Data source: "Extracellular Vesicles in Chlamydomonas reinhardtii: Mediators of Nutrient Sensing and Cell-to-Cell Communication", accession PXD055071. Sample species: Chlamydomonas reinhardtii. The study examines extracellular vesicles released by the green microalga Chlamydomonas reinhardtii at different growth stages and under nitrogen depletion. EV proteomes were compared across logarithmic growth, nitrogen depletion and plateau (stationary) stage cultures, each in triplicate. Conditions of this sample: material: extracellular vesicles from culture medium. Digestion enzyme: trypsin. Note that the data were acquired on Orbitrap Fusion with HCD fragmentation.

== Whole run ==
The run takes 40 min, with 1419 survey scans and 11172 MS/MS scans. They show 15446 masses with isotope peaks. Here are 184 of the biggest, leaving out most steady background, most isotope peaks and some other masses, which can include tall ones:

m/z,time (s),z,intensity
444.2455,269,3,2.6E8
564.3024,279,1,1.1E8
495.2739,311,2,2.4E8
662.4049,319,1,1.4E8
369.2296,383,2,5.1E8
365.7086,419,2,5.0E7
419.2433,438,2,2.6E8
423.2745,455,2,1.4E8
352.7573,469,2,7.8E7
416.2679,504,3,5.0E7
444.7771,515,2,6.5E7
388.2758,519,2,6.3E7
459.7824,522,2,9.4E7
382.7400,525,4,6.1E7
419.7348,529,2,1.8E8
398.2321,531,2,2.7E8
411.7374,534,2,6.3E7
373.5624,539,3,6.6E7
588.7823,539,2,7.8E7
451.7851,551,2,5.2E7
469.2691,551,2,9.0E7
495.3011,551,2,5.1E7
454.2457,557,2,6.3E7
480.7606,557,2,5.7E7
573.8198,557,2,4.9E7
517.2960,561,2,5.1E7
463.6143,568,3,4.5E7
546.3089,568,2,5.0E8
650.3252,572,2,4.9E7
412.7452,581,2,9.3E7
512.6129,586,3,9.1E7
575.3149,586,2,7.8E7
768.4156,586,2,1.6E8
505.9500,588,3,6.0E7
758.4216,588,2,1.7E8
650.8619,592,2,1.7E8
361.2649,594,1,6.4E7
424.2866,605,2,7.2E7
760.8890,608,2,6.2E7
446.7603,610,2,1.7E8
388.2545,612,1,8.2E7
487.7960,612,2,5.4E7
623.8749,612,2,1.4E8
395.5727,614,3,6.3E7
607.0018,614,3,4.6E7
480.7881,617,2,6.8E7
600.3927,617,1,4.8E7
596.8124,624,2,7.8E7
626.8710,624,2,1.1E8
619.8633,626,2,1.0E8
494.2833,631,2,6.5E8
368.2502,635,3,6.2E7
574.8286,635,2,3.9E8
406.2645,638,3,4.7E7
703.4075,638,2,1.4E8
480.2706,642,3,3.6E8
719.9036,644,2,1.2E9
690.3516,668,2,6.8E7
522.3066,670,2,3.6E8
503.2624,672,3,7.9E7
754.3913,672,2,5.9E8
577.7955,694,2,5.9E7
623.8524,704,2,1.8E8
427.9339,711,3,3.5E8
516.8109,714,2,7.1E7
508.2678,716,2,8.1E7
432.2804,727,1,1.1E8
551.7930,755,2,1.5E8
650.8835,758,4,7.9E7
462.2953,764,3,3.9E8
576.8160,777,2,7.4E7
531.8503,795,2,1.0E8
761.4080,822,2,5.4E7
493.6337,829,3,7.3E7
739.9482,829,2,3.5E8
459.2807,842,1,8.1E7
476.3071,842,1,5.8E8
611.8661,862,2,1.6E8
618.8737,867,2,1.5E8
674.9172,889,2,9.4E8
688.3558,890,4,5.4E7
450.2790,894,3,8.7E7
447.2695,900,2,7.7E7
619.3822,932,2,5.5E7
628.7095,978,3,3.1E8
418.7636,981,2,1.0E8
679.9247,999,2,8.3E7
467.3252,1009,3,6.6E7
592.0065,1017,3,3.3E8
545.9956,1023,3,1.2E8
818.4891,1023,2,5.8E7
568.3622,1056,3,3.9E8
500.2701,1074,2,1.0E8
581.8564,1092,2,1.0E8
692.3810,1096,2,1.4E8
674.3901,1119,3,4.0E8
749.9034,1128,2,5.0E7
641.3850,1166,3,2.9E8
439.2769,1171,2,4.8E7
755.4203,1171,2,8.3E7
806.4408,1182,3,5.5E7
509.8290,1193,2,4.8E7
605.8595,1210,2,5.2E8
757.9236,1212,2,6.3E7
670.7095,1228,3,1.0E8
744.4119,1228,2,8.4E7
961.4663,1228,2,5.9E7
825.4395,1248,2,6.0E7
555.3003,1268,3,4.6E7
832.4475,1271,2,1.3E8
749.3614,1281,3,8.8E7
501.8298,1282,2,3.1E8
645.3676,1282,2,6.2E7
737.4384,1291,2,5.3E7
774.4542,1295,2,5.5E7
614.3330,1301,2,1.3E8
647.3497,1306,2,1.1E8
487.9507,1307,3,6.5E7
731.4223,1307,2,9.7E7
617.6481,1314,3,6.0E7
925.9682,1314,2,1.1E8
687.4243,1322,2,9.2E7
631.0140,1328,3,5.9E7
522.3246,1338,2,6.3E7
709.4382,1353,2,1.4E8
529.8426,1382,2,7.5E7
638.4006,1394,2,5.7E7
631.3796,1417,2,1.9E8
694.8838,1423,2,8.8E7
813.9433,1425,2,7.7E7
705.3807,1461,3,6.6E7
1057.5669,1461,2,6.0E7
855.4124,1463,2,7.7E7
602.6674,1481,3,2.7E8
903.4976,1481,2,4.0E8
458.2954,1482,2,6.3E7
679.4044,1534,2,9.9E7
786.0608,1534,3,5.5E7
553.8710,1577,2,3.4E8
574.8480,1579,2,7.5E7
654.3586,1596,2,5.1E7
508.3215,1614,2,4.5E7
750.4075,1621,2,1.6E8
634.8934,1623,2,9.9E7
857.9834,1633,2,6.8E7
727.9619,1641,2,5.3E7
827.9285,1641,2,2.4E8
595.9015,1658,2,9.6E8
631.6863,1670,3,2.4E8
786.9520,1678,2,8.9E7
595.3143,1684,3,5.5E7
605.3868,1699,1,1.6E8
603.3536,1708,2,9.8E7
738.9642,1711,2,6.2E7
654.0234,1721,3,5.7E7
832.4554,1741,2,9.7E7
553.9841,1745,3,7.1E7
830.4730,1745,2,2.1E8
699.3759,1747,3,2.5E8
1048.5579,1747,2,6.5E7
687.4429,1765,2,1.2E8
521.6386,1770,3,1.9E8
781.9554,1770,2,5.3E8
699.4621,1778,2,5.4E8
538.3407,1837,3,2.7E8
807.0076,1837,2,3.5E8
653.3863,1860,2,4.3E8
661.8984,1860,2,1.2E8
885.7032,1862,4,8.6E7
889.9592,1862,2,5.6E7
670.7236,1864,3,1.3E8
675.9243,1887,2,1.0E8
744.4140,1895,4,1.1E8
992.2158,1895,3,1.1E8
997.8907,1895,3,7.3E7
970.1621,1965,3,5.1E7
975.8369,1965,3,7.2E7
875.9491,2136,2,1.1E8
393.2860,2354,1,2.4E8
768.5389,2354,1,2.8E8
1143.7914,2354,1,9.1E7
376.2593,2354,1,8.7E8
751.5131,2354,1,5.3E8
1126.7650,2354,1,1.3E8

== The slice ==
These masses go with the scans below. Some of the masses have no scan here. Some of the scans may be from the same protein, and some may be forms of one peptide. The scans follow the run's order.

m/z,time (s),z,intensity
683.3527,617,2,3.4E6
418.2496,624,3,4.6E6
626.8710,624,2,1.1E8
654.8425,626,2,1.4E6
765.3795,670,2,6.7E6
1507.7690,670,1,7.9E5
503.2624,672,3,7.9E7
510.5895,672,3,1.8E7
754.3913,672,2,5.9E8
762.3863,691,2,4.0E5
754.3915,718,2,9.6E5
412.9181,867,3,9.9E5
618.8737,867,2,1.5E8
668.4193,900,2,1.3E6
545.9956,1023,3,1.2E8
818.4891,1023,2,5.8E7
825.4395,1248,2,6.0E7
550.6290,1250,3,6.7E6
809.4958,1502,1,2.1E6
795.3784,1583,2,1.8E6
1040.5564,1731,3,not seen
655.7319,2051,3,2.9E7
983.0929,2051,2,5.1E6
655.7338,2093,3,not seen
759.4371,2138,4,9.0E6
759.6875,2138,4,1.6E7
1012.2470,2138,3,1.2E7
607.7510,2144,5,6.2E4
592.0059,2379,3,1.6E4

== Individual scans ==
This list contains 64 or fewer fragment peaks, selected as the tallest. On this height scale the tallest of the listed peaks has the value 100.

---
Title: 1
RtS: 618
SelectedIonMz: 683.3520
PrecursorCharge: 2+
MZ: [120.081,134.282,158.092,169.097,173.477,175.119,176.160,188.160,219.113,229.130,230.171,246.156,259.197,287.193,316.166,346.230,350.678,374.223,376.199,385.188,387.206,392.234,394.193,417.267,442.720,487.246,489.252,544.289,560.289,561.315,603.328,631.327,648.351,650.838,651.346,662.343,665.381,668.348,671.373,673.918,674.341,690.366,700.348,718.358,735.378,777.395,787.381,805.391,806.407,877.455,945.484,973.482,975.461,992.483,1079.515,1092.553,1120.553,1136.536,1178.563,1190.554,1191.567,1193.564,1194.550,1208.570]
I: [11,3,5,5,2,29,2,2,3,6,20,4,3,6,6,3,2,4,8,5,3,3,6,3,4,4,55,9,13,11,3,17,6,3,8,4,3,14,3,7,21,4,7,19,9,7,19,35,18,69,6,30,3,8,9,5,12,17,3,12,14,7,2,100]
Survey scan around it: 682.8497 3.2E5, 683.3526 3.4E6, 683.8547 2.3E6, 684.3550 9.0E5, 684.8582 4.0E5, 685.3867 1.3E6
Match: [TMT6plex]-GSDAASSPAFAR
ID confidence: confident, 99%
Ion assignments:
120.081: Imm-F
158.092: y1-NH3
169.097: internal PA
175.119: y1
219.113: internal AF
229.130: y2-NH3
230.171: intact tag
246.156: y2
259.197: a1
287.193: b1
316.166: y6-NH3++
346.230: a2
374.223: b2
376.199: y3-NH3
387.206: internal PAFA
489.252: b3
544.289: y5-NH3
560.289: b4
561.315: y5
603.328: a5
631.327: b5
648.351: y6
674.341: precursor-H2O++
690.366: a6
700.348: b6-H2O
718.358: b6
735.378: y7
777.395: a7
787.381: b7-H2O
805.391: b7
877.455: y9
945.484: a9
973.482: b9
975.461: y10-NH3
992.483: y10
1079.515: y11
1092.553: a10
1120.553: b10

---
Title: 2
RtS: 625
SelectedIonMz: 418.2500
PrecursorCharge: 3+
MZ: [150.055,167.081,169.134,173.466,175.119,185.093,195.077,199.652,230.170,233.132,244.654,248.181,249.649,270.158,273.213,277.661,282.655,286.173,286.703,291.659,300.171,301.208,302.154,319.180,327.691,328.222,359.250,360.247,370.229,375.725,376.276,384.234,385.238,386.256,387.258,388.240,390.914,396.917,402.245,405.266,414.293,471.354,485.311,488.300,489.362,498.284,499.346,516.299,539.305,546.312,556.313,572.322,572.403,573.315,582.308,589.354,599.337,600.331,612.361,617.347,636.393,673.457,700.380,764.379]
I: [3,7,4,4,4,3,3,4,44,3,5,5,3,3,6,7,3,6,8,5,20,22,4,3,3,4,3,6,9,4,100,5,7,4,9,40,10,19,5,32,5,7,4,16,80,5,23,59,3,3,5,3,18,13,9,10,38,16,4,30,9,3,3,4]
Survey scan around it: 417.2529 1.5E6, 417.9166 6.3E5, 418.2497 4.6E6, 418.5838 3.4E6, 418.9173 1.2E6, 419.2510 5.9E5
Match: [TMT6plex]-ASQTM[Oxidation]LK[TMT6plex]
ID confidence: confident, 99%
Ion assignments:
230.170: intact tag
273.213: a1
301.208: b1
359.250: y1-NH3
360.247: a2
370.229: b2-H2O
376.276: y1
388.240: b2
396.917: precursor-CH4SO+++
471.354: y2-H2O
488.300: a3
489.362: y2
498.284: b3-H2O
516.299: b3
589.354: a4
599.337: b4-H2O
617.347: b4
636.393: y3
700.380: b5-CH4SO
764.379: b5

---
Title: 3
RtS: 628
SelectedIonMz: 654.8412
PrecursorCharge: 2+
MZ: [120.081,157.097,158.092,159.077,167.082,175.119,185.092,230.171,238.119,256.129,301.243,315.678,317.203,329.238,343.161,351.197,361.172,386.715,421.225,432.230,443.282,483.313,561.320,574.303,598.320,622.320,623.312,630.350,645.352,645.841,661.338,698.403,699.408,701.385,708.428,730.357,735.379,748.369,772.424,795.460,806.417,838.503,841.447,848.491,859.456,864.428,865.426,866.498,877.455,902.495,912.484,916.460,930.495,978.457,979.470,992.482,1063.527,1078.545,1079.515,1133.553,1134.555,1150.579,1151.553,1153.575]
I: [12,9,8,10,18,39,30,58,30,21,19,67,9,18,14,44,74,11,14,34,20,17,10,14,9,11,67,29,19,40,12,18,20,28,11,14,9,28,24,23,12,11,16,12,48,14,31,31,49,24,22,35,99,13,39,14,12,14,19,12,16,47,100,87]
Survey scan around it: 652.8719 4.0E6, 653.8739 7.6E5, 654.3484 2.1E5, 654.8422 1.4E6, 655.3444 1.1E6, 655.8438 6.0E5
Relative to scan 1, this peptide measures about 57.02 Da lighter. Shared peaks include that scan's y1, y5, y7, y9 and y10. Moved by the same mass: scan 1's b2 to 317.203 (b1 here), b3 to 432.230 (b2 here), b5 to 574.303 (b4 here), b6 to 661.338 (b5 here), b7 to 748.369 (b6 here).
Match: [TMT6plex]-SDAASSPAFAR
ID confidence: confident, 99%
Ion assignments:
120.081: Imm-F
158.092: y1-NH3
175.119: y1
230.171: intact tag
238.119: internal SPA-H2O
256.129: internal SPA
317.203: b1
343.161: internal ASSP
432.230: b2
561.320: y5
574.303: b4
645.841: precursor-H2O++
661.338: b5
730.357: b6-H2O
735.379: y7
748.369: b6
806.417: y8
877.455: y9
916.460: b8
992.482: y10
1063.527: b9

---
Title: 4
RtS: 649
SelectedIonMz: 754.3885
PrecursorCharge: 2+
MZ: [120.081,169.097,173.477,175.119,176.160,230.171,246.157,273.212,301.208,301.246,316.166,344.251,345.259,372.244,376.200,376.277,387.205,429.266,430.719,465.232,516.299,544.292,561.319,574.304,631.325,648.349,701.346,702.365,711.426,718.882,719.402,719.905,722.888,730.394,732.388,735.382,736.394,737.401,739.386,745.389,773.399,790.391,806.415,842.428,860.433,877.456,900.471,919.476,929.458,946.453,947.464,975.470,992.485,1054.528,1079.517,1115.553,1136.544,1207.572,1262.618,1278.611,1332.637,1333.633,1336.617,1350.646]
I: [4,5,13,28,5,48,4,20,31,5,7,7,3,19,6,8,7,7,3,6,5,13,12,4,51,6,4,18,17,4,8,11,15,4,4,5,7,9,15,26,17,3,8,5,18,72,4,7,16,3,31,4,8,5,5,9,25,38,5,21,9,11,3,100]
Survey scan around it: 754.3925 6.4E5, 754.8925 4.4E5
Relative to scan 1, the neutral mass is about 142.07 Da heavier. The peaks in common include scan 1's y1, y2, y5, y6, y7, y9, y10 and y11. Moved by the same mass: that scan's b1 to 429.266 (b3 here), b2 to 516.299 (b4 here), b3 to 631.325 (b5 here), b4 to 702.365 (b6 here), b5 to 773.399 (b7 here).
Match: [TMT6plex]-AAGSDAASSPAFAR
ID confidence: confident, 99%
Ion assignments:
120.081: Imm-F
169.097: internal PA
175.119: y1
230.171: intact tag
246.157: y2
273.212: a1
301.208: b1
316.166: internal PAF
344.251: a2
372.244: b2
376.200: y3-NH3
387.205: internal PAFA
429.266: b3
430.719: y9-NH3++
516.299: b4
544.292: y5-NH3
561.319: y5
631.325: b5
648.349: y6
702.365: b6
735.382: y7
745.389: precursor-H2O++
773.399: b7
806.415: y8
842.428: b8-H2O
860.433: b8
877.456: y9
919.476: a9
929.458: b9-H2O
947.464: b9
992.485: y10
1079.517: y11
1115.553: b11
1136.544: y12
1207.572: y13
1262.618: b12

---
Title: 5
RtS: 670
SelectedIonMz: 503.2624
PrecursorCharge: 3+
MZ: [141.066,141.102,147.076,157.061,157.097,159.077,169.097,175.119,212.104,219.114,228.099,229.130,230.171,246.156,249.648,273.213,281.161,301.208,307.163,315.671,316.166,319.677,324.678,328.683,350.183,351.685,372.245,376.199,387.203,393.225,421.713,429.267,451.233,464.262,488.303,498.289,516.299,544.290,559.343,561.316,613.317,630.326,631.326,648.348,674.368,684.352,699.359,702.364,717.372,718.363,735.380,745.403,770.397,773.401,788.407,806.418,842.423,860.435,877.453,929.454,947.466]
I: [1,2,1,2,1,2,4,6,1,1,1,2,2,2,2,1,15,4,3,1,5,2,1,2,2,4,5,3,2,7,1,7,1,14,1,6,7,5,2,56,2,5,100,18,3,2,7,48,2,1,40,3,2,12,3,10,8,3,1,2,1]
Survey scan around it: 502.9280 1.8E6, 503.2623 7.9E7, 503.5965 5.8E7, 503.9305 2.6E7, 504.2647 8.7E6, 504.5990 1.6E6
Same neutral mass as scan 4, at another charge and at about the same time. Shared peaks include that scan's b9, y1, y2, y5, y6, y7, y8 and y9.
Match: [TMT6plex]-AAGSDAASSPAFAR
ID confidence: confident, 99%
Ion assignments:
141.066: internal AS-H2O
141.102: internal PA-CO
159.077: internal AS
169.097: internal PA
175.119: y1
219.114: internal AF
229.130: y2-NH3
230.171: intact tag
246.156: y2
273.213: a1
281.161: y5++
301.208: b1
315.671: y6-H2O++
316.166: y6-NH3++
324.678: y6++
372.245: b2
376.199: y3-NH3
387.203: internal PAFA
393.225: y3
429.267: b3
464.262: y4
488.303: a4
498.289: b4-H2O
516.299: b4
544.290: y5-NH3
561.316: y5
613.317: b5-H2O
631.326: b5
648.348: y6
674.368: a6
684.352: b6-H2O
702.364: b6
717.372: y7-H2O
735.380: y7
745.403: a7
773.401: b7
788.407: y8-H2O
806.418: y8
842.423: b8-H2O
860.435: b8
877.453: y9
929.454: b9-H2O
947.466: b9

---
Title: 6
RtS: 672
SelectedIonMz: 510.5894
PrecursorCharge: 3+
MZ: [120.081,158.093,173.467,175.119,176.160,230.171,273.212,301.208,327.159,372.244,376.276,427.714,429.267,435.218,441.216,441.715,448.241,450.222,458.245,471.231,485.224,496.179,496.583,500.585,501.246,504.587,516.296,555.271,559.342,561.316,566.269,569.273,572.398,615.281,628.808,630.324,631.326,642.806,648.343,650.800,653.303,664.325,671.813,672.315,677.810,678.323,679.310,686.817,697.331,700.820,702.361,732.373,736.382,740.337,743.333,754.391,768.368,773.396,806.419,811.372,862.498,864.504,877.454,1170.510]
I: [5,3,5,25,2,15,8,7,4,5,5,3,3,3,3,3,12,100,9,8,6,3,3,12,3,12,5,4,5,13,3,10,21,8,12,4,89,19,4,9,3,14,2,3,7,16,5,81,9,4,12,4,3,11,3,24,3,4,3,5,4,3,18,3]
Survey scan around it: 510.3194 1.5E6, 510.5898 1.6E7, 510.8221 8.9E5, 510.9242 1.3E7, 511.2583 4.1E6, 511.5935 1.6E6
Against scan 5, this peptide measures about 21.98 Da heavier. The peaks in common include that scan's b2, b3, b4, y1, y5, y6, y8 and y9. Shifted by that mass: scan 5's b5 to 653.303.
Match: [TMT6plex]-AAGSDAASSPAFAR, carrying a sodium ion in place of a proton (+21.982 Da) at an undetermined site
ID confidence: probable, 90%
Ion assignments:
120.081: Imm-F
158.093: y1-NH3
175.119: y1
230.171: intact tag
273.212: a1
301.208: b1
372.244: b2
429.267: b3
504.587: precursor-H2O+++
516.296: b4
561.316: y5
615.281: y13++
631.326: y6-NH3
648.343: y6
653.303: b5
806.419: y8
877.454: y9

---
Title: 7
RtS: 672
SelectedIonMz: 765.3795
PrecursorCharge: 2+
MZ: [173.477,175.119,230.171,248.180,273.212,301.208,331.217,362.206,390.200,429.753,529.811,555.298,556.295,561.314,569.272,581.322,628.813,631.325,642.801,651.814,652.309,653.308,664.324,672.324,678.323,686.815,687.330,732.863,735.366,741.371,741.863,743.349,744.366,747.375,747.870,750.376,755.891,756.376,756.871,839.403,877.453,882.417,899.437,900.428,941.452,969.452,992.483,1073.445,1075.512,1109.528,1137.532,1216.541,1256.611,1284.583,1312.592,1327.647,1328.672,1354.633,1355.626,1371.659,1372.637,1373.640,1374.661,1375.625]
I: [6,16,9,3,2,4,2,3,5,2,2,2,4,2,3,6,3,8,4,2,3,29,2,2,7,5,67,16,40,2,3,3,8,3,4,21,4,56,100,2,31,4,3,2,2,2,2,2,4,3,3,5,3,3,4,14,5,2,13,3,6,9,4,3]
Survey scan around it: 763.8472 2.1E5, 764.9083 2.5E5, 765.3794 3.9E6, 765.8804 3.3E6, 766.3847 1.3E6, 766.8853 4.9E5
The same neutral mass as scan 6, in a different charge state and at about the same time. The peaks in common include that scan's b1, b5, y1, y5 and y9.
Match: [TMT6plex]-AAGSDAASSPAFAR + a sodium ion in place of a proton (+21.982 Da) (site open)
ID confidence: probable, 90%
Ion assignments:
175.119: y1
230.171: intact tag
273.212: a1
301.208: b1
561.314: y5
631.325: y6-NH3
653.308: b5
735.366: y7
756.376: precursor-H2O++
756.871: precursor-NH3++
877.453: y9
882.417: b8
941.452: a9
969.452: b9
1137.532: b11
1256.611: a12
1284.583: b12
1327.647: a13
1355.626: b13

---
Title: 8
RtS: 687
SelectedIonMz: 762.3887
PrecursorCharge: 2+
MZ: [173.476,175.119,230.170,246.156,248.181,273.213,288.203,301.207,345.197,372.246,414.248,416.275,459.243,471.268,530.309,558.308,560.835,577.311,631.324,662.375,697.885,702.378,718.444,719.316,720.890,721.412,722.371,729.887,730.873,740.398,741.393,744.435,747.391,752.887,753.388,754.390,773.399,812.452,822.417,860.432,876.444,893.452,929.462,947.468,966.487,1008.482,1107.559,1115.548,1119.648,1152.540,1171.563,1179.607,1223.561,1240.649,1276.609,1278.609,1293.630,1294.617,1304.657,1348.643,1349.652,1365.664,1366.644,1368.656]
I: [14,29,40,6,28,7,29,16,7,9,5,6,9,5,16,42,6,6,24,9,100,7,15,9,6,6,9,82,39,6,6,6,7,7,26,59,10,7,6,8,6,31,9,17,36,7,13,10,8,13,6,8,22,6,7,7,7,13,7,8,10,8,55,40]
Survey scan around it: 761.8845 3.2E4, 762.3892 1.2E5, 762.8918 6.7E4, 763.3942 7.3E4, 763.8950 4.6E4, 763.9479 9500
Compared with scan 5, this peptide measures about 16.00 Da heavier. Shared peaks include that scan's b1, b2, b5, b7, b8, b9, y1 and y2. Shifted by that mass: that scan's y5 to 577.311, y8 to 822.417, y9 to 893.452.
Match: [TMT6plex]-AAGSDAASSP[Oxidation]AFAR
ID confidence: likely, 65%
Also possible: something unlisted [unlikely, 35%]
Ion assignments:
175.119: y1
230.170: intact tag
246.156: y2
273.213: a1
301.207: b1
372.246: b2
577.311: y5
631.324: b5
753.388: precursor-H2O++
773.399: b7
822.417: y8
860.432: b8
893.452: y9
929.462: b9-H2O
947.468: b9
1008.482: y10
1152.540: y12
1223.561: y13
1278.609: b12
1349.652: b13

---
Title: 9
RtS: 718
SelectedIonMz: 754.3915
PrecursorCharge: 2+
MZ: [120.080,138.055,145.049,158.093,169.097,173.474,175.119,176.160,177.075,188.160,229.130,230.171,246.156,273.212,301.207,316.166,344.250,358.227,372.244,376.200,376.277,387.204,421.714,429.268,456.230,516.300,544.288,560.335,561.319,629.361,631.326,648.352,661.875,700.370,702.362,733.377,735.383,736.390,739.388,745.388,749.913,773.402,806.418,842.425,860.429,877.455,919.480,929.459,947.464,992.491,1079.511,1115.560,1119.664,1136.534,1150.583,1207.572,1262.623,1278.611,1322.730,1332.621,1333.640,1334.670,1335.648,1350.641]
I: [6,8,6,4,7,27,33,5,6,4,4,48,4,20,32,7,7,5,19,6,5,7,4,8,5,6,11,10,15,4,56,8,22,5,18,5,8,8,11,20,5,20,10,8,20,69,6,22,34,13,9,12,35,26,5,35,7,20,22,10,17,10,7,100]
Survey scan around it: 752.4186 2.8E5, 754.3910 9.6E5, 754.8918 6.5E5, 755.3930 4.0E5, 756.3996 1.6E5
The same neutral mass as scan 5, at another charge. Recurring here: that scan's b9, y1, y2, y5, y6, y7, y8 and y9.
Match: [TMT6plex]-AAGSDAASSPAFAR
ID confidence: confident, 99%
Ion assignments:
120.080: Imm-F
158.093: y1-NH3
169.097: internal PA
175.119: y1
229.130: y2-NH3
230.171: intact tag
246.156: y2
273.212: a1
301.207: b1
316.166: internal PAF
344.250: a2
372.244: b2
376.200: y3-NH3
387.204: internal PAFA
429.268: b3
516.300: b4
544.288: y5-NH3
561.319: y5
631.326: b5
648.352: y6
702.362: b6
735.383: y7
745.388: precursor-H2O++
773.402: b7
806.418: y8
842.425: b8-H2O
860.429: b8
877.455: y9
929.459: b9-H2O
947.464: b9
992.491: y10
1079.511: y11
1115.560: b11
1136.534: y12
1207.572: y13
1262.623: b12

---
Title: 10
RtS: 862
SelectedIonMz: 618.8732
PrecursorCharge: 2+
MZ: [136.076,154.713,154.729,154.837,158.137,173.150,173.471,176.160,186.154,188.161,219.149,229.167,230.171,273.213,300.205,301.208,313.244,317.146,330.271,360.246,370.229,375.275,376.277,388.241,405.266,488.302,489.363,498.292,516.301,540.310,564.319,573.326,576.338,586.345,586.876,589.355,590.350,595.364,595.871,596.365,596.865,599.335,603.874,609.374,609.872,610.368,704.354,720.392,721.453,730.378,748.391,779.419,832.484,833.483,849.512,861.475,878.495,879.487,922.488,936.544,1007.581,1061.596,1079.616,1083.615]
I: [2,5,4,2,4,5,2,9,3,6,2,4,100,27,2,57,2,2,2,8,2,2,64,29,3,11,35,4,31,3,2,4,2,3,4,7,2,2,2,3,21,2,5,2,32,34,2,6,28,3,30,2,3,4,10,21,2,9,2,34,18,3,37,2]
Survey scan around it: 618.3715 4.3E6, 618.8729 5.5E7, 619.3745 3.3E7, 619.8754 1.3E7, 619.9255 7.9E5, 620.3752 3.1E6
Against scan 2, this peptide measures about 16.00 Da lighter. Shared peaks include scan 2's b1, b2, b3, y1 and y2. Moved by the same mass: that scan's b5 to 748.391.
Match: [TMT6plex]-ASQTMLK[TMT6plex]
ID confidence: probable, 95%
Ion assignments:
230.171: intact tag
273.213: a1
301.208: b1
317.146: internal SQT
360.246: a2
370.229: b2-H2O
376.277: y1
388.241: b2
488.302: a3
489.363: y2
498.292: b3-H2O
516.301: b3
599.335: b4-H2O
609.872: precursor-H2O++
610.368: precursor-NH3++
720.392: a5
721.453: y4
730.378: b5-H2O
748.391: b5
832.484: y5-NH3
833.483: a6
849.512: y5
861.475: b6
936.544: y6

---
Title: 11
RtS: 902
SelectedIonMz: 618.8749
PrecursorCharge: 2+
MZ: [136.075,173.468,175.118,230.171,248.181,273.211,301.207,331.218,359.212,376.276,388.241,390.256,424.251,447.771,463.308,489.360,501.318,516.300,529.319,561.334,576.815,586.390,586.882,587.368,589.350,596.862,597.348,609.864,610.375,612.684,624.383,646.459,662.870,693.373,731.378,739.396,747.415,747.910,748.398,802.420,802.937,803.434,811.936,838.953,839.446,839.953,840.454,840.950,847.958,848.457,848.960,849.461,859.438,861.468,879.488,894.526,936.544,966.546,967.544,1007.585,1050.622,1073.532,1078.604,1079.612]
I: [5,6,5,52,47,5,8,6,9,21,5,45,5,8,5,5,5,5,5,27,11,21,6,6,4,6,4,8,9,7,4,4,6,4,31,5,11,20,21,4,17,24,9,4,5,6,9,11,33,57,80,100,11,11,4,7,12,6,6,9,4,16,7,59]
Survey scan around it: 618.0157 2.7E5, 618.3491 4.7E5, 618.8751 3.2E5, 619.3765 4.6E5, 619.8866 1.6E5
The same precursor as scan 10. The peaks in common include that scan's b1, b2, b3, b5, b6, y1, y2 and y6.
Match: [TMT6plex]-ASQTMLK[TMT6plex]
ID confidence: probable, 90%
Ion assignments:
230.171: intact tag
273.211: a1
301.207: b1
376.276: y1
388.241: b2
489.360: y2
516.300: b3
609.864: precursor-H2O++
748.398: b5
861.468: b6
936.544: y6

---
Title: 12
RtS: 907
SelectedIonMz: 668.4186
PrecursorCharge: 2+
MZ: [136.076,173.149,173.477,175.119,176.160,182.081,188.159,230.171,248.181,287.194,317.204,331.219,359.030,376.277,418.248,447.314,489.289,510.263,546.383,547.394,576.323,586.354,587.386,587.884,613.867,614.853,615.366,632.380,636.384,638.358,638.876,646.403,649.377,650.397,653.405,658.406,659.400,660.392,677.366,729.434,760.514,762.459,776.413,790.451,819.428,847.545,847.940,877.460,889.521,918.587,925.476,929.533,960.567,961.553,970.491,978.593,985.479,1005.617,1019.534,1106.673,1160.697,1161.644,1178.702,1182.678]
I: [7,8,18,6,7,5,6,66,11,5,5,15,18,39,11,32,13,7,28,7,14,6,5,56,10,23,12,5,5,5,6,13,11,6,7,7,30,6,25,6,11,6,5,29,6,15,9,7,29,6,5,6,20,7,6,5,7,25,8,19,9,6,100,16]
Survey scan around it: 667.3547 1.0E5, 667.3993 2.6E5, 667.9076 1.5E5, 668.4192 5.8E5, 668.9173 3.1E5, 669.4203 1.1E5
Match: [TMT6plex]-TSASTIVAK[TMT6plex]
ID confidence: confident, 99%
Ion assignments:
230.171: intact tag
331.219: b1
376.277: y1
418.248: b2
447.314: y2
489.289: b3
546.383: y3
576.323: b4
649.377: a5
677.366: b5
760.514: y5
762.459: a6
790.451: b6
847.545: y6
889.521: b7
918.587: y7
960.567: b8
1005.617: y8

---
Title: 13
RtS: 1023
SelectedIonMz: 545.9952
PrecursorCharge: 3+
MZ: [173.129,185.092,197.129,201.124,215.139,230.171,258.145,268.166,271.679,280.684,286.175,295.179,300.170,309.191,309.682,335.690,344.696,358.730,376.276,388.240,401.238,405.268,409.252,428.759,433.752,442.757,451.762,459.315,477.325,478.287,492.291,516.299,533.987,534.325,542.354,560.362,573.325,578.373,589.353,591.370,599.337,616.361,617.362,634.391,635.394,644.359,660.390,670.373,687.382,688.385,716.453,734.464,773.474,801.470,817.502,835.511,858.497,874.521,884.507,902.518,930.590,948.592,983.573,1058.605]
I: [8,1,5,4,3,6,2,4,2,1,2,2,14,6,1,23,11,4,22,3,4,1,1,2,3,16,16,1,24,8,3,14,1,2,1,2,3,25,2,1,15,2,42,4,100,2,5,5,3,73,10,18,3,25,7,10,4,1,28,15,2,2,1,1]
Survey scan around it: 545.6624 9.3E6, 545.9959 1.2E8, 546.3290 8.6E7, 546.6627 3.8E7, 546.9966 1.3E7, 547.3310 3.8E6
Match: [TMT6plex]-SAQTALTVGTTK[TMT6plex]
ID confidence: confident, 99%
Ion assignments:
173.129: internal TV-CO
197.129: internal LT-H2O
201.124: internal TV
215.139: internal LT
230.171: intact tag
258.145: internal TVG
268.166: internal TAL-H2O
280.684: y3-H2O++
286.175: internal TAL
309.191: y4-H2O++
358.730: y5-H2O++
376.276: y1
388.240: b2
409.252: y6-H2O++
459.315: y2-H2O
477.325: y2
516.299: b3
560.362: y3-H2O
578.373: y3
599.337: b4-H2O
616.361: y10-NH3++
635.394: y4
660.390: y11++
670.373: b5-H2O
688.385: b5
716.453: y5-H2O
734.464: y5
773.474: a6
801.470: b6
817.502: y6-H2O
835.511: y6
874.521: a7
884.507: b7-H2O
902.518: b7
930.590: y7-H2O
948.592: y7
983.573: b8-H2O
1058.605: b9

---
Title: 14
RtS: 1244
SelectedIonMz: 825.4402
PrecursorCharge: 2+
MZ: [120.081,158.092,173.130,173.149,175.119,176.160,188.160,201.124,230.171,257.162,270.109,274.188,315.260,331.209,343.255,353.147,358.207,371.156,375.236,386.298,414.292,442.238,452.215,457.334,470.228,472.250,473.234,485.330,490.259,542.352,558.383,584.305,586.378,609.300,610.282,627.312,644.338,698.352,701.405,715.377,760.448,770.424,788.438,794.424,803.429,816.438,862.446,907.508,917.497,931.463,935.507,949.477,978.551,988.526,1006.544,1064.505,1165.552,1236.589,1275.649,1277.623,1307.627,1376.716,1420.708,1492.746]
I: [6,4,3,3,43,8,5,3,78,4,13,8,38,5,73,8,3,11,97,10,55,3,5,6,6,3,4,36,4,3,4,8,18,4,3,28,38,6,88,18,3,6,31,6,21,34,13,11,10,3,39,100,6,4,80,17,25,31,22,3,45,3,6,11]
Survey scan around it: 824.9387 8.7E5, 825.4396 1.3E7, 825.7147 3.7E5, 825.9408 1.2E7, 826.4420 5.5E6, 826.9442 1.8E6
Match: [TMT6plex]-LAATDSFAPGDTVR
ID confidence: confident, 99%
Ion assignments:
120.081: Imm-F
158.092: y1-NH3
173.130: internal TV-CO
175.119: y1
201.124: internal TV
230.171: intact tag
257.162: y2-NH3
270.109: internal PGD
274.188: y2
315.260: a1
343.255: b1
358.207: y3-NH3
371.156: internal PGDT
375.236: y3
386.298: a2
414.292: b2
457.334: a3
470.228: internal PGDTV
472.250: y4-H2O
473.234: y4-NH3
485.330: b3
490.259: y4
558.383: a4
586.378: b4
610.282: y12-NH3++
627.312: y6-NH3
644.338: y6
698.352: y7-NH3
701.405: b5
715.377: y7
760.448: a6
770.424: b6-H2O
788.438: b6
816.438: precursor-H2O++
862.446: y8
907.508: a7
917.497: b7-H2O
931.463: y9-H2O
935.507: b7
949.477: y9
978.551: a8
988.526: b8-H2O
1006.544: b8
1064.505: y10
1165.552: y11
1236.589: y12
1275.649: b11
1307.627: y13

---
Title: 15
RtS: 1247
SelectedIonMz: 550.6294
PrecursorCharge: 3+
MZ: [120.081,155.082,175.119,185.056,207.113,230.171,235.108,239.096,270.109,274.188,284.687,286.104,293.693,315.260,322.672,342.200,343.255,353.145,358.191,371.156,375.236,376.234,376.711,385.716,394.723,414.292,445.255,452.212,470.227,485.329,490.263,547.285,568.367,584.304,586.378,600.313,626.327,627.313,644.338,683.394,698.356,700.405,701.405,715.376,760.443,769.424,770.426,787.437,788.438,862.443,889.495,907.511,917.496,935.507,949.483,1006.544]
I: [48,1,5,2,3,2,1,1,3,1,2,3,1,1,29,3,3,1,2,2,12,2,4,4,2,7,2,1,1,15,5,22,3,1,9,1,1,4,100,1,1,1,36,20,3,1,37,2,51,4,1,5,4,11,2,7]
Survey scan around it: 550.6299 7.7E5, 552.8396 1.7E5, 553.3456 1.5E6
The same neutral mass as scan 14, in a different charge state and at about the same time. Shared peaks include that scan's y1, y2, y3, y4, y6, y7, y8 and y9.
Match: [TMT6plex]-LAATDSFAPGDTVR
ID confidence: confident, 99%
Ion assignments:
120.081: Imm-F
155.082: internal PG
175.119: y1
207.113: internal SF-CO
230.171: intact tag
235.108: internal SF
270.109: internal PGD
274.188: y2
315.260: a1
322.672: y6++
343.255: b1
358.191: y7++
371.156: internal PGDT
375.236: y3
414.292: b2
470.227: internal PGDTV
485.329: b3
490.263: y4
547.285: y5
568.367: b4-H2O
586.378: b4
626.327: y6-H2O
627.313: y6-NH3
644.338: y6
683.394: b5-H2O
701.405: b5
715.376: y7
760.443: a6
770.426: b6-H2O
788.438: b6
862.443: y8
907.511: a7
917.496: b7-H2O
935.507: b7
949.483: y9
1006.544: b8

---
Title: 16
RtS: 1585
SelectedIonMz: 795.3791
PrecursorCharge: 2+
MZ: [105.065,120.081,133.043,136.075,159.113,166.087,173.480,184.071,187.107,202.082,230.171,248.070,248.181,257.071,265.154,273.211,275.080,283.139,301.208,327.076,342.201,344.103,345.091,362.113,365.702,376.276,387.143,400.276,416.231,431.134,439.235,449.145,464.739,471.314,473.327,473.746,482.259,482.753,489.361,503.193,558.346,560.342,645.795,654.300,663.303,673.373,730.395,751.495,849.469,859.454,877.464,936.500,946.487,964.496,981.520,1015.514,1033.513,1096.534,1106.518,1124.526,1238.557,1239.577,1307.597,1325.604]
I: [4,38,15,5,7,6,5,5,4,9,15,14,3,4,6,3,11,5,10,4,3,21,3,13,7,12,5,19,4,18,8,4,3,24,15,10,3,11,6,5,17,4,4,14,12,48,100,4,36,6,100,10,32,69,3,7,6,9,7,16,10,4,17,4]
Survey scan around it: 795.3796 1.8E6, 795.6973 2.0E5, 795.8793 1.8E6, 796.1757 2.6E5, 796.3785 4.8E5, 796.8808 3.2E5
Match: [TMT6plex]-AVASDGFSC[Carbamidomethyl]NSVF
ID confidence: confident, 99%
Ion assignments:
120.081: Imm-F
133.043: Imm-C(cam)
159.113: internal SV-CO
166.087: y1
184.071: internal NS-H2O
187.107: internal SV
202.082: internal NS
230.171: intact tag
248.070: internal SC[Carbamidomethyl]
265.154: y2
273.211: a1
275.080: internal C[Carbamidomethyl]N
301.208: b1
344.103: internal SC[Carbamidomethyl]N-H2O
362.113: internal SC[Carbamidomethyl]N
400.276: b2
449.145: internal SC[Carbamidomethyl]NS
471.314: b3
558.346: b4
673.373: b5
730.395: b6
849.469: a7
859.454: b7-H2O
877.464: b7
936.500: a8
946.487: b8-H2O
964.496: b8
1096.534: a9
1106.518: b9-H2O
1124.526: b9
1307.597: b11-H2O
1325.604: b11

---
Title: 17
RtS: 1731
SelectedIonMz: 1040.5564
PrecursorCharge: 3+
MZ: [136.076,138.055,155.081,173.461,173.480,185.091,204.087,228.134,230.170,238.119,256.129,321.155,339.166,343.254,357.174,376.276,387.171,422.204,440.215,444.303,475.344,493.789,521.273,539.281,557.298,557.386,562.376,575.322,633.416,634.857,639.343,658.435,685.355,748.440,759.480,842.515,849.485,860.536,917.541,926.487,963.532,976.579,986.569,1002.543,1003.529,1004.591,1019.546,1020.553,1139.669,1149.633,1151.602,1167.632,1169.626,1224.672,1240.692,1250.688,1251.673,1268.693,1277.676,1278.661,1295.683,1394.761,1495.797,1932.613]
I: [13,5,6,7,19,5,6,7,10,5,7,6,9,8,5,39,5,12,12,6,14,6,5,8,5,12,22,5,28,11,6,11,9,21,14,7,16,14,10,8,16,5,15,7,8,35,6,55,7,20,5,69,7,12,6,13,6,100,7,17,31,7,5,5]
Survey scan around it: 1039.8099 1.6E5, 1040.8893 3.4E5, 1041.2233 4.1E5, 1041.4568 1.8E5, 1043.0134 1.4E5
Match: [TMT6plex]-LTITTTGSYTPGTTTVQFGNTDASVK[TMT6plex]
ID confidence: confident, 99%
Ion assignments:
136.076: Imm-Y
155.081: internal PG
228.134: internal VQ
230.170: intact tag
238.119: internal TPG-H2O
256.129: internal TPG
343.254: b1
357.174: internal TPGT
376.276: y1
444.303: b2
475.344: y2
557.386: b3
562.376: y3
633.416: y4
639.343: y10-H2O++
658.435: b4
748.440: y5
759.480: b5
842.515: b6-H2O
849.485: y6
860.536: b6
917.541: b7
926.487: y16++
963.532: y7
986.569: b8-H2O
1002.543: y8-H2O
1003.529: y8-NH3
1004.591: b8
1020.553: y8
1149.633: b9-H2O
1240.692: a10
1250.688: b10-H2O
1268.693: b10
1277.676: y10-H2O
1278.661: y10-NH3
1295.683: y10
1394.761: y11
1495.797: y12

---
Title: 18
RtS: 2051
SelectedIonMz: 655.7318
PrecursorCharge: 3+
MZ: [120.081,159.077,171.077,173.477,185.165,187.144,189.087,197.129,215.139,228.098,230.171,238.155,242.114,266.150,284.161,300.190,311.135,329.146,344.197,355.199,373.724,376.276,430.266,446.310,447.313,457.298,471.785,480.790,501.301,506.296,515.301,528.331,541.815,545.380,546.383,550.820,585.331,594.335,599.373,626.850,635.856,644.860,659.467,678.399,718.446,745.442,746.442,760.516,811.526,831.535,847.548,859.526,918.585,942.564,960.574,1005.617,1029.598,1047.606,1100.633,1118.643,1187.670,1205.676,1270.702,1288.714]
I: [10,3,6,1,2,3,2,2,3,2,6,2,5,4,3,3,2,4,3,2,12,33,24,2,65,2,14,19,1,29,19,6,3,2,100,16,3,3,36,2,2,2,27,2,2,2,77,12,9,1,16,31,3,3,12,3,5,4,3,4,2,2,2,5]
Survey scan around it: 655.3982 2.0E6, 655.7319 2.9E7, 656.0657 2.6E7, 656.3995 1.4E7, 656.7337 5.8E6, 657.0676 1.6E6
Against scan 12, this peptide measures about 629.35 Da heavier. The peaks in common include that scan's y1, y2, y3, y5, y6, y7 and y8. Shifted by that mass: scan 12's b1 to 960.574 (b7 here), b2 to 1047.606 (b8 here), b3 to 1118.643 (b9 here), b4 to 1205.676 (b10 here).
Match: [TMT6plex]-LNAAFLTSASTIVAK[TMT6plex]
ID confidence: confident, 99%
Ion assignments:
120.081: Imm-F
159.077: internal SA
171.077: internal TS-H2O
187.144: internal LT-CO
189.087: internal TS
197.129: internal LT-H2O
215.139: internal LT
230.171: intact tag
376.276: y1
447.313: y2
457.298: b2
528.331: b3
546.383: y3
599.373: b4
659.467: y4
718.446: a5
746.442: b5
760.516: y5
831.535: a6
847.548: y6
859.526: b6
918.585: y7
942.564: b7-H2O
960.574: b7
1005.617: y8
1029.598: b8-H2O
1047.606: b8
1100.633: b9-H2O
1118.643: b9
1187.670: b10-H2O
1205.676: b10
1288.714: b11-H2O

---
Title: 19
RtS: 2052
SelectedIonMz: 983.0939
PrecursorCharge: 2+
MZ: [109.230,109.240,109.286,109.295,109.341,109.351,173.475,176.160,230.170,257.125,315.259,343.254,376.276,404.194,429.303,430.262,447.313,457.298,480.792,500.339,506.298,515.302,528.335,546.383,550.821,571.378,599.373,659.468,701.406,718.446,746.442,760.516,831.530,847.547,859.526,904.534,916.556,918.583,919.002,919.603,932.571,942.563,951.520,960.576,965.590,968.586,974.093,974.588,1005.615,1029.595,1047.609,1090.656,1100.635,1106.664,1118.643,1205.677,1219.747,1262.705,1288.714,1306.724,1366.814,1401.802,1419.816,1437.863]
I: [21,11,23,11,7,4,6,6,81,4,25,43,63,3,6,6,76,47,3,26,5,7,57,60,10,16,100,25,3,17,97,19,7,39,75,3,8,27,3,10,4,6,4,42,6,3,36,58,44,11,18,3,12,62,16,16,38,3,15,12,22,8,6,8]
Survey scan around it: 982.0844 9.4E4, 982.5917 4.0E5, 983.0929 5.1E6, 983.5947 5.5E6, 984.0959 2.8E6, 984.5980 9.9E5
The same neutral mass as scan 18, in a different charge state and at about the same time. Recurring here: that scan's y1, y2, y3, y4, y5, y6, y7 and y8.
Match: [TMT6plex]-LNAAFLTSASTIVAK[TMT6plex]
ID confidence: confident, 99%
Ion assignments:
230.170: intact tag
257.125: internal NAA
315.259: a1
343.254: b1
376.276: y1
404.194: internal NAAF
429.303: a2
447.313: y2
457.298: b2
500.339: a3
528.335: b3
546.383: y3
571.378: a4
599.373: b4
659.468: y4
718.446: a5
746.442: b5
760.516: y5
831.530: a6
847.547: y6
859.526: b6
918.583: y7
942.563: b7-H2O
960.576: b7
974.093: precursor-H2O++
974.588: precursor-NH3++
1005.615: y8
1029.595: b8-H2O
1047.609: b8
1100.635: b9-H2O
1106.664: y9
1118.643: b9
1205.677: b10
1219.747: y10
1288.714: b11-H2O
1306.724: b11
1366.814: y11
1401.802: b12-H2O
1419.816: b12
1437.863: y12

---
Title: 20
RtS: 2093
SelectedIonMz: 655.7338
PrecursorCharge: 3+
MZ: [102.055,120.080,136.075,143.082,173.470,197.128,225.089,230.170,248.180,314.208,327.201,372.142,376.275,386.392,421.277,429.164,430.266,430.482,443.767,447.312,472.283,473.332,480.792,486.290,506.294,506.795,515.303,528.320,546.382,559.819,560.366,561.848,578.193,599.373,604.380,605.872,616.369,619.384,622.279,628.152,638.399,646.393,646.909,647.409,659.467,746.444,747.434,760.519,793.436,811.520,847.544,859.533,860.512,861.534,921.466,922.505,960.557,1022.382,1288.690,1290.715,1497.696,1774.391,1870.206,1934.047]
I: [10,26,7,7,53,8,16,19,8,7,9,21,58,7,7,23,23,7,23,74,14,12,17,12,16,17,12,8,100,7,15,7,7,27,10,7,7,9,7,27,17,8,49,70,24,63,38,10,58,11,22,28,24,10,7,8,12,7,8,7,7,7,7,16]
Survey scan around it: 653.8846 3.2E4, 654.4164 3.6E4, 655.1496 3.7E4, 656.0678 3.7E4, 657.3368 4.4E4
Same precursor as scan 18. Shared peaks include that scan's b6, b7, y1, y2, y3, y4, y5 and y6.
Match: [TMT6plex]-LNAAFLTSASTIVAK[TMT6plex]
ID confidence: confident, 99%
Ion assignments:
120.080: Imm-F
230.170: intact tag
314.208: internal TIV
376.275: y1
447.312: y2
546.382: y3
599.373: b4
659.467: y4
746.444: b5
760.519: y5
847.544: y6
859.533: b6
960.557: b7
1288.690: b11-H2O

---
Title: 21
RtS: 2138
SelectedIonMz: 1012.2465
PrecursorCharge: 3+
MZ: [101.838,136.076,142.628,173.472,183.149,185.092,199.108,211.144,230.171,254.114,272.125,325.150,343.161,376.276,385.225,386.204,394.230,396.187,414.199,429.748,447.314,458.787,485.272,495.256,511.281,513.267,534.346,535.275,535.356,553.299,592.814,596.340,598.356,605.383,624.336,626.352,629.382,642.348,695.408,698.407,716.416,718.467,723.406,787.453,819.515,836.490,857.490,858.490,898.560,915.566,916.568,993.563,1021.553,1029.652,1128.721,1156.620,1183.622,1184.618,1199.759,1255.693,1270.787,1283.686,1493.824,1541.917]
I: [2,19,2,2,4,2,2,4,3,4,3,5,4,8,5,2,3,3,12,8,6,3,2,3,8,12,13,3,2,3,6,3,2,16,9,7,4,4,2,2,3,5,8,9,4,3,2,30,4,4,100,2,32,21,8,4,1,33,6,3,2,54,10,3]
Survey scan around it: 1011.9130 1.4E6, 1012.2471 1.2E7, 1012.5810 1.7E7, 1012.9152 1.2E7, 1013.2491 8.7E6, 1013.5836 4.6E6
Match: [TMT6plex]-LGTGASAAYYVPLPSSAAVIPTIASAK[TMT6plex]
ID confidence: confident, 99%
Ion assignments:
136.076: Imm-Y
183.149: internal PL-CO
185.092: internal PS
199.108: internal PT
211.144: internal PL
230.171: intact tag
254.114: internal PSS-H2O
272.125: internal PSS
343.161: internal PSSA
376.276: y1
414.199: internal PSSAA
447.314: y2
458.787: y7++
513.267: internal PSSAAV
534.346: y3
553.299: internal PLPSSA
605.383: y4
629.382: b5
698.407: b6-H2O
716.416: b6
718.467: y5
787.453: b7
819.515: y6
858.490: b8
898.560: y7-H2O
916.568: y7
993.563: a9
1021.553: b9
1029.652: y8
1128.721: y9
1156.620: a10
1184.618: b10
1199.759: y10
1255.693: a11
1270.787: y11
1283.686: b11
1493.824: b13
1541.917: y14

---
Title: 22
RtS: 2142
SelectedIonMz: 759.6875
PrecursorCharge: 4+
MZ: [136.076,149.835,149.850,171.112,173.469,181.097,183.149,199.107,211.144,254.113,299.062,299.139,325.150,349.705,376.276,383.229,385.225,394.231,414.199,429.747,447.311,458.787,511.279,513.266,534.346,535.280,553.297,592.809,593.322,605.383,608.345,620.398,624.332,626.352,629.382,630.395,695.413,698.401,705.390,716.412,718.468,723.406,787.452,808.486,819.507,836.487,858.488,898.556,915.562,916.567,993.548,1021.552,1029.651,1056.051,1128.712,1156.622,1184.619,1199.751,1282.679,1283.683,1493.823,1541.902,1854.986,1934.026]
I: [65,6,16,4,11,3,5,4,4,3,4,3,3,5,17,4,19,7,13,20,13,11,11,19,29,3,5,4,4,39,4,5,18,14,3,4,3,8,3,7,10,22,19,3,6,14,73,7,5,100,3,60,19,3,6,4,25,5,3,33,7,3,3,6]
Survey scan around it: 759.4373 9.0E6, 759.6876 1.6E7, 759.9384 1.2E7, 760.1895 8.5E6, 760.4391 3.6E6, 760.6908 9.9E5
Match: [TMT6plex]-LGTGASAAYYVPLPSSAAVIPTIASAK[TMT6plex] via the M+1 peak
ID confidence: confident, 99%
Ion assignments:
136.076: Imm-Y
171.112: internal AV
181.097: internal PT-H2O
183.149: internal PL-CO
199.107: internal PT
211.144: internal PL
376.276: y1
383.229: internal PTIA
414.199: internal PSSAA
447.311: y2
458.787: y7++
513.266: internal PSSAAV
534.346: y3
553.297: internal PLPSSA
605.383: y4
629.382: b5
698.401: b6-H2O
716.412: b6
718.468: y5
787.452: b7
819.507: y6
858.488: b8
898.556: y7-H2O
916.567: y7
1021.552: b9
1029.651: y8
1128.712: y9
1156.622: a10
1184.619: b10
1199.751: y10
1283.683: b11
1493.823: b13
1541.902: y14

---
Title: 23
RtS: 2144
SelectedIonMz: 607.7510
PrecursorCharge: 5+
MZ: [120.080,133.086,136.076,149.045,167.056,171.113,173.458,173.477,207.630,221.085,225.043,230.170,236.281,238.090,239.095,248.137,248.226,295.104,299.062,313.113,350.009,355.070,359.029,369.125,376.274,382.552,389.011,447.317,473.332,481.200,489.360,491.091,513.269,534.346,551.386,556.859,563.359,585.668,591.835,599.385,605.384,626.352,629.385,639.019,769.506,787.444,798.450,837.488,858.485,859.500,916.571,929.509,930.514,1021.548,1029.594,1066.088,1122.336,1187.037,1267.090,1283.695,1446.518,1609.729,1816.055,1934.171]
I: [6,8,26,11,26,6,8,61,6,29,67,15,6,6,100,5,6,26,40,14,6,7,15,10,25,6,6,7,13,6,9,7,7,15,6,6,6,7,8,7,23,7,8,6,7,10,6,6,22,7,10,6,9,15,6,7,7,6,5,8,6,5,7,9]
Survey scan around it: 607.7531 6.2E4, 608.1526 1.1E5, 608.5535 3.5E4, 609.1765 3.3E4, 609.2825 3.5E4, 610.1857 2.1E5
The same neutral mass as scan 21, at another charge and at about the same time. Recurring here: scan 21's b8, b9, b11, y1, y2, y3, y4 and y7.
Match: [TMT6plex]-LGTGASAAYYVPLPSSAAVIPTIASAK[TMT6plex]
ID confidence: probable, 90%
Ion assignments:
136.076: Imm-Y
230.170: intact tag
376.274: y1
447.317: y2
473.332: a3
513.269: internal PSSAAV
534.346: y3
605.384: y4
629.385: b5
787.444: b7
858.485: b8
916.571: y7
1021.548: b9
1283.695: b11

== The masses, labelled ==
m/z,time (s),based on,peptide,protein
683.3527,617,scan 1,[TMT6plex]-GSDAASSPAFAR,Uncharacterized protein (A0A2K3CNK7)
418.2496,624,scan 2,[TMT6plex]-ASQTM[Oxidation]LK[TMT6plex],Uncharacterized protein (A0A2K3CNK7)
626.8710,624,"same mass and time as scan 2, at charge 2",[TMT6plex]-ASQTM[Oxidation]LK[TMT6plex],Uncharacterized protein (A0A2K3CNK7)
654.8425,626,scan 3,[TMT6plex]-SDAASSPAFAR,Uncharacterized protein (A0A2K3CNK7)
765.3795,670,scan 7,[TMT6plex]-AAGSDAASSPAFAR + a sodium ion in place of a proton (+21.982 Da) (site open),Uncharacterized protein (A0A2K3CNK7)
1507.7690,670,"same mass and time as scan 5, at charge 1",[TMT6plex]-AAGSDAASSPAFAR,Uncharacterized protein (A0A2K3CNK7)
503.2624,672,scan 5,[TMT6plex]-AAGSDAASSPAFAR,Uncharacterized protein (A0A2K3CNK7)
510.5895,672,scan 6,"[TMT6plex]-AAGSDAASSPAFAR, carrying a sodium ion in place of a proton (+21.982 Da) at an undetermined site",Uncharacterized protein (A0A2K3CNK7)
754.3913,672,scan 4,[TMT6plex]-AAGSDAASSPAFAR,Uncharacterized protein (A0A2K3CNK7)
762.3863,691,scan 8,[TMT6plex]-AAGSDAASSP[Oxidation]AFAR (uncertain),"Uncharacterized protein (A0A2K3CNK7), if the peptide is right"
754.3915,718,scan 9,[TMT6plex]-AAGSDAASSPAFAR,Uncharacterized protein (A0A2K3CNK7)
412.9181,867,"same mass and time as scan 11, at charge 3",[TMT6plex]-ASQTMLK[TMT6plex],Uncharacterized protein (A0A2K3CNK7)
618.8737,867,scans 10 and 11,[TMT6plex]-ASQTMLK[TMT6plex],Uncharacterized protein (A0A2K3CNK7)
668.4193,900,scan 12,[TMT6plex]-TSASTIVAK[TMT6plex],Uncharacterized protein (A0A2K3CNK7)
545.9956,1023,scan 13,[TMT6plex]-SAQTALTVGTTK[TMT6plex],Uncharacterized protein (A0A2K3CNK7)
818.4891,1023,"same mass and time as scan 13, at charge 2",[TMT6plex]-SAQTALTVGTTK[TMT6plex],Uncharacterized protein (A0A2K3CNK7)
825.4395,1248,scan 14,[TMT6plex]-LAATDSFAPGDTVR,Uncharacterized protein (A0A2K3CNK7)
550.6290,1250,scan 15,[TMT6plex]-LAATDSFAPGDTVR,Uncharacterized protein (A0A2K3CNK7)
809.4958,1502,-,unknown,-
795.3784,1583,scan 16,[TMT6plex]-AVASDGFSC[Carbamidomethyl]NSVF,Uncharacterized protein (A0A2K3CNK7)
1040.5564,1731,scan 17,[TMT6plex]-LTITTTGSYTPGTTTVQFGNTDASVK[TMT6plex],Uncharacterized protein (A0A2K3CNK7)
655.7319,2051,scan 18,[TMT6plex]-LNAAFLTSASTIVAK[TMT6plex],Uncharacterized protein (A0A2K3CNK7)
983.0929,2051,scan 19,[TMT6plex]-LNAAFLTSASTIVAK[TMT6plex],Uncharacterized protein (A0A2K3CNK7)
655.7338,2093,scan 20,[TMT6plex]-LNAAFLTSASTIVAK[TMT6plex],Uncharacterized protein (A0A2K3CNK7)
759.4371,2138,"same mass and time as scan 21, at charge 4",[TMT6plex]-LGTGASAAYYVPLPSSAAVIPTIASAK[TMT6plex],Uncharacterized protein (A0A2K3CNK7)
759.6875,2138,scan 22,[TMT6plex]-LGTGASAAYYVPLPSSAAVIPTIASAK[TMT6plex] via the M+1 peak,Uncharacterized protein (A0A2K3CNK7)
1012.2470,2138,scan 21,[TMT6plex]-LGTGASAAYYVPLPSSAAVIPTIASAK[TMT6plex],Uncharacterized protein (A0A2K3CNK7)
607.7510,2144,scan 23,[TMT6plex]-LGTGASAAYYVPLPSSAAVIPTIASAK[TMT6plex],Uncharacterized protein (A0A2K3CNK7)
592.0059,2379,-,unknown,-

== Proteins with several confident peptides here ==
- Scans 1, 2, 3, 4, 5, 6, 7, 9, 10, 11, 12, 13, 14, 15, 16, 17, 18, 19, 20, 21, 22 and 23: 11 peptides of Uncharacterized protein (CHLRE_18g750047v5, A0A2K3CNK7). These scans cover residues 843-863, 875-889, 894-906, 1160-1186, 1593-1606, 1698-1723 and 1931-1942 of its 4534 residues. Scan 8 may belong here too.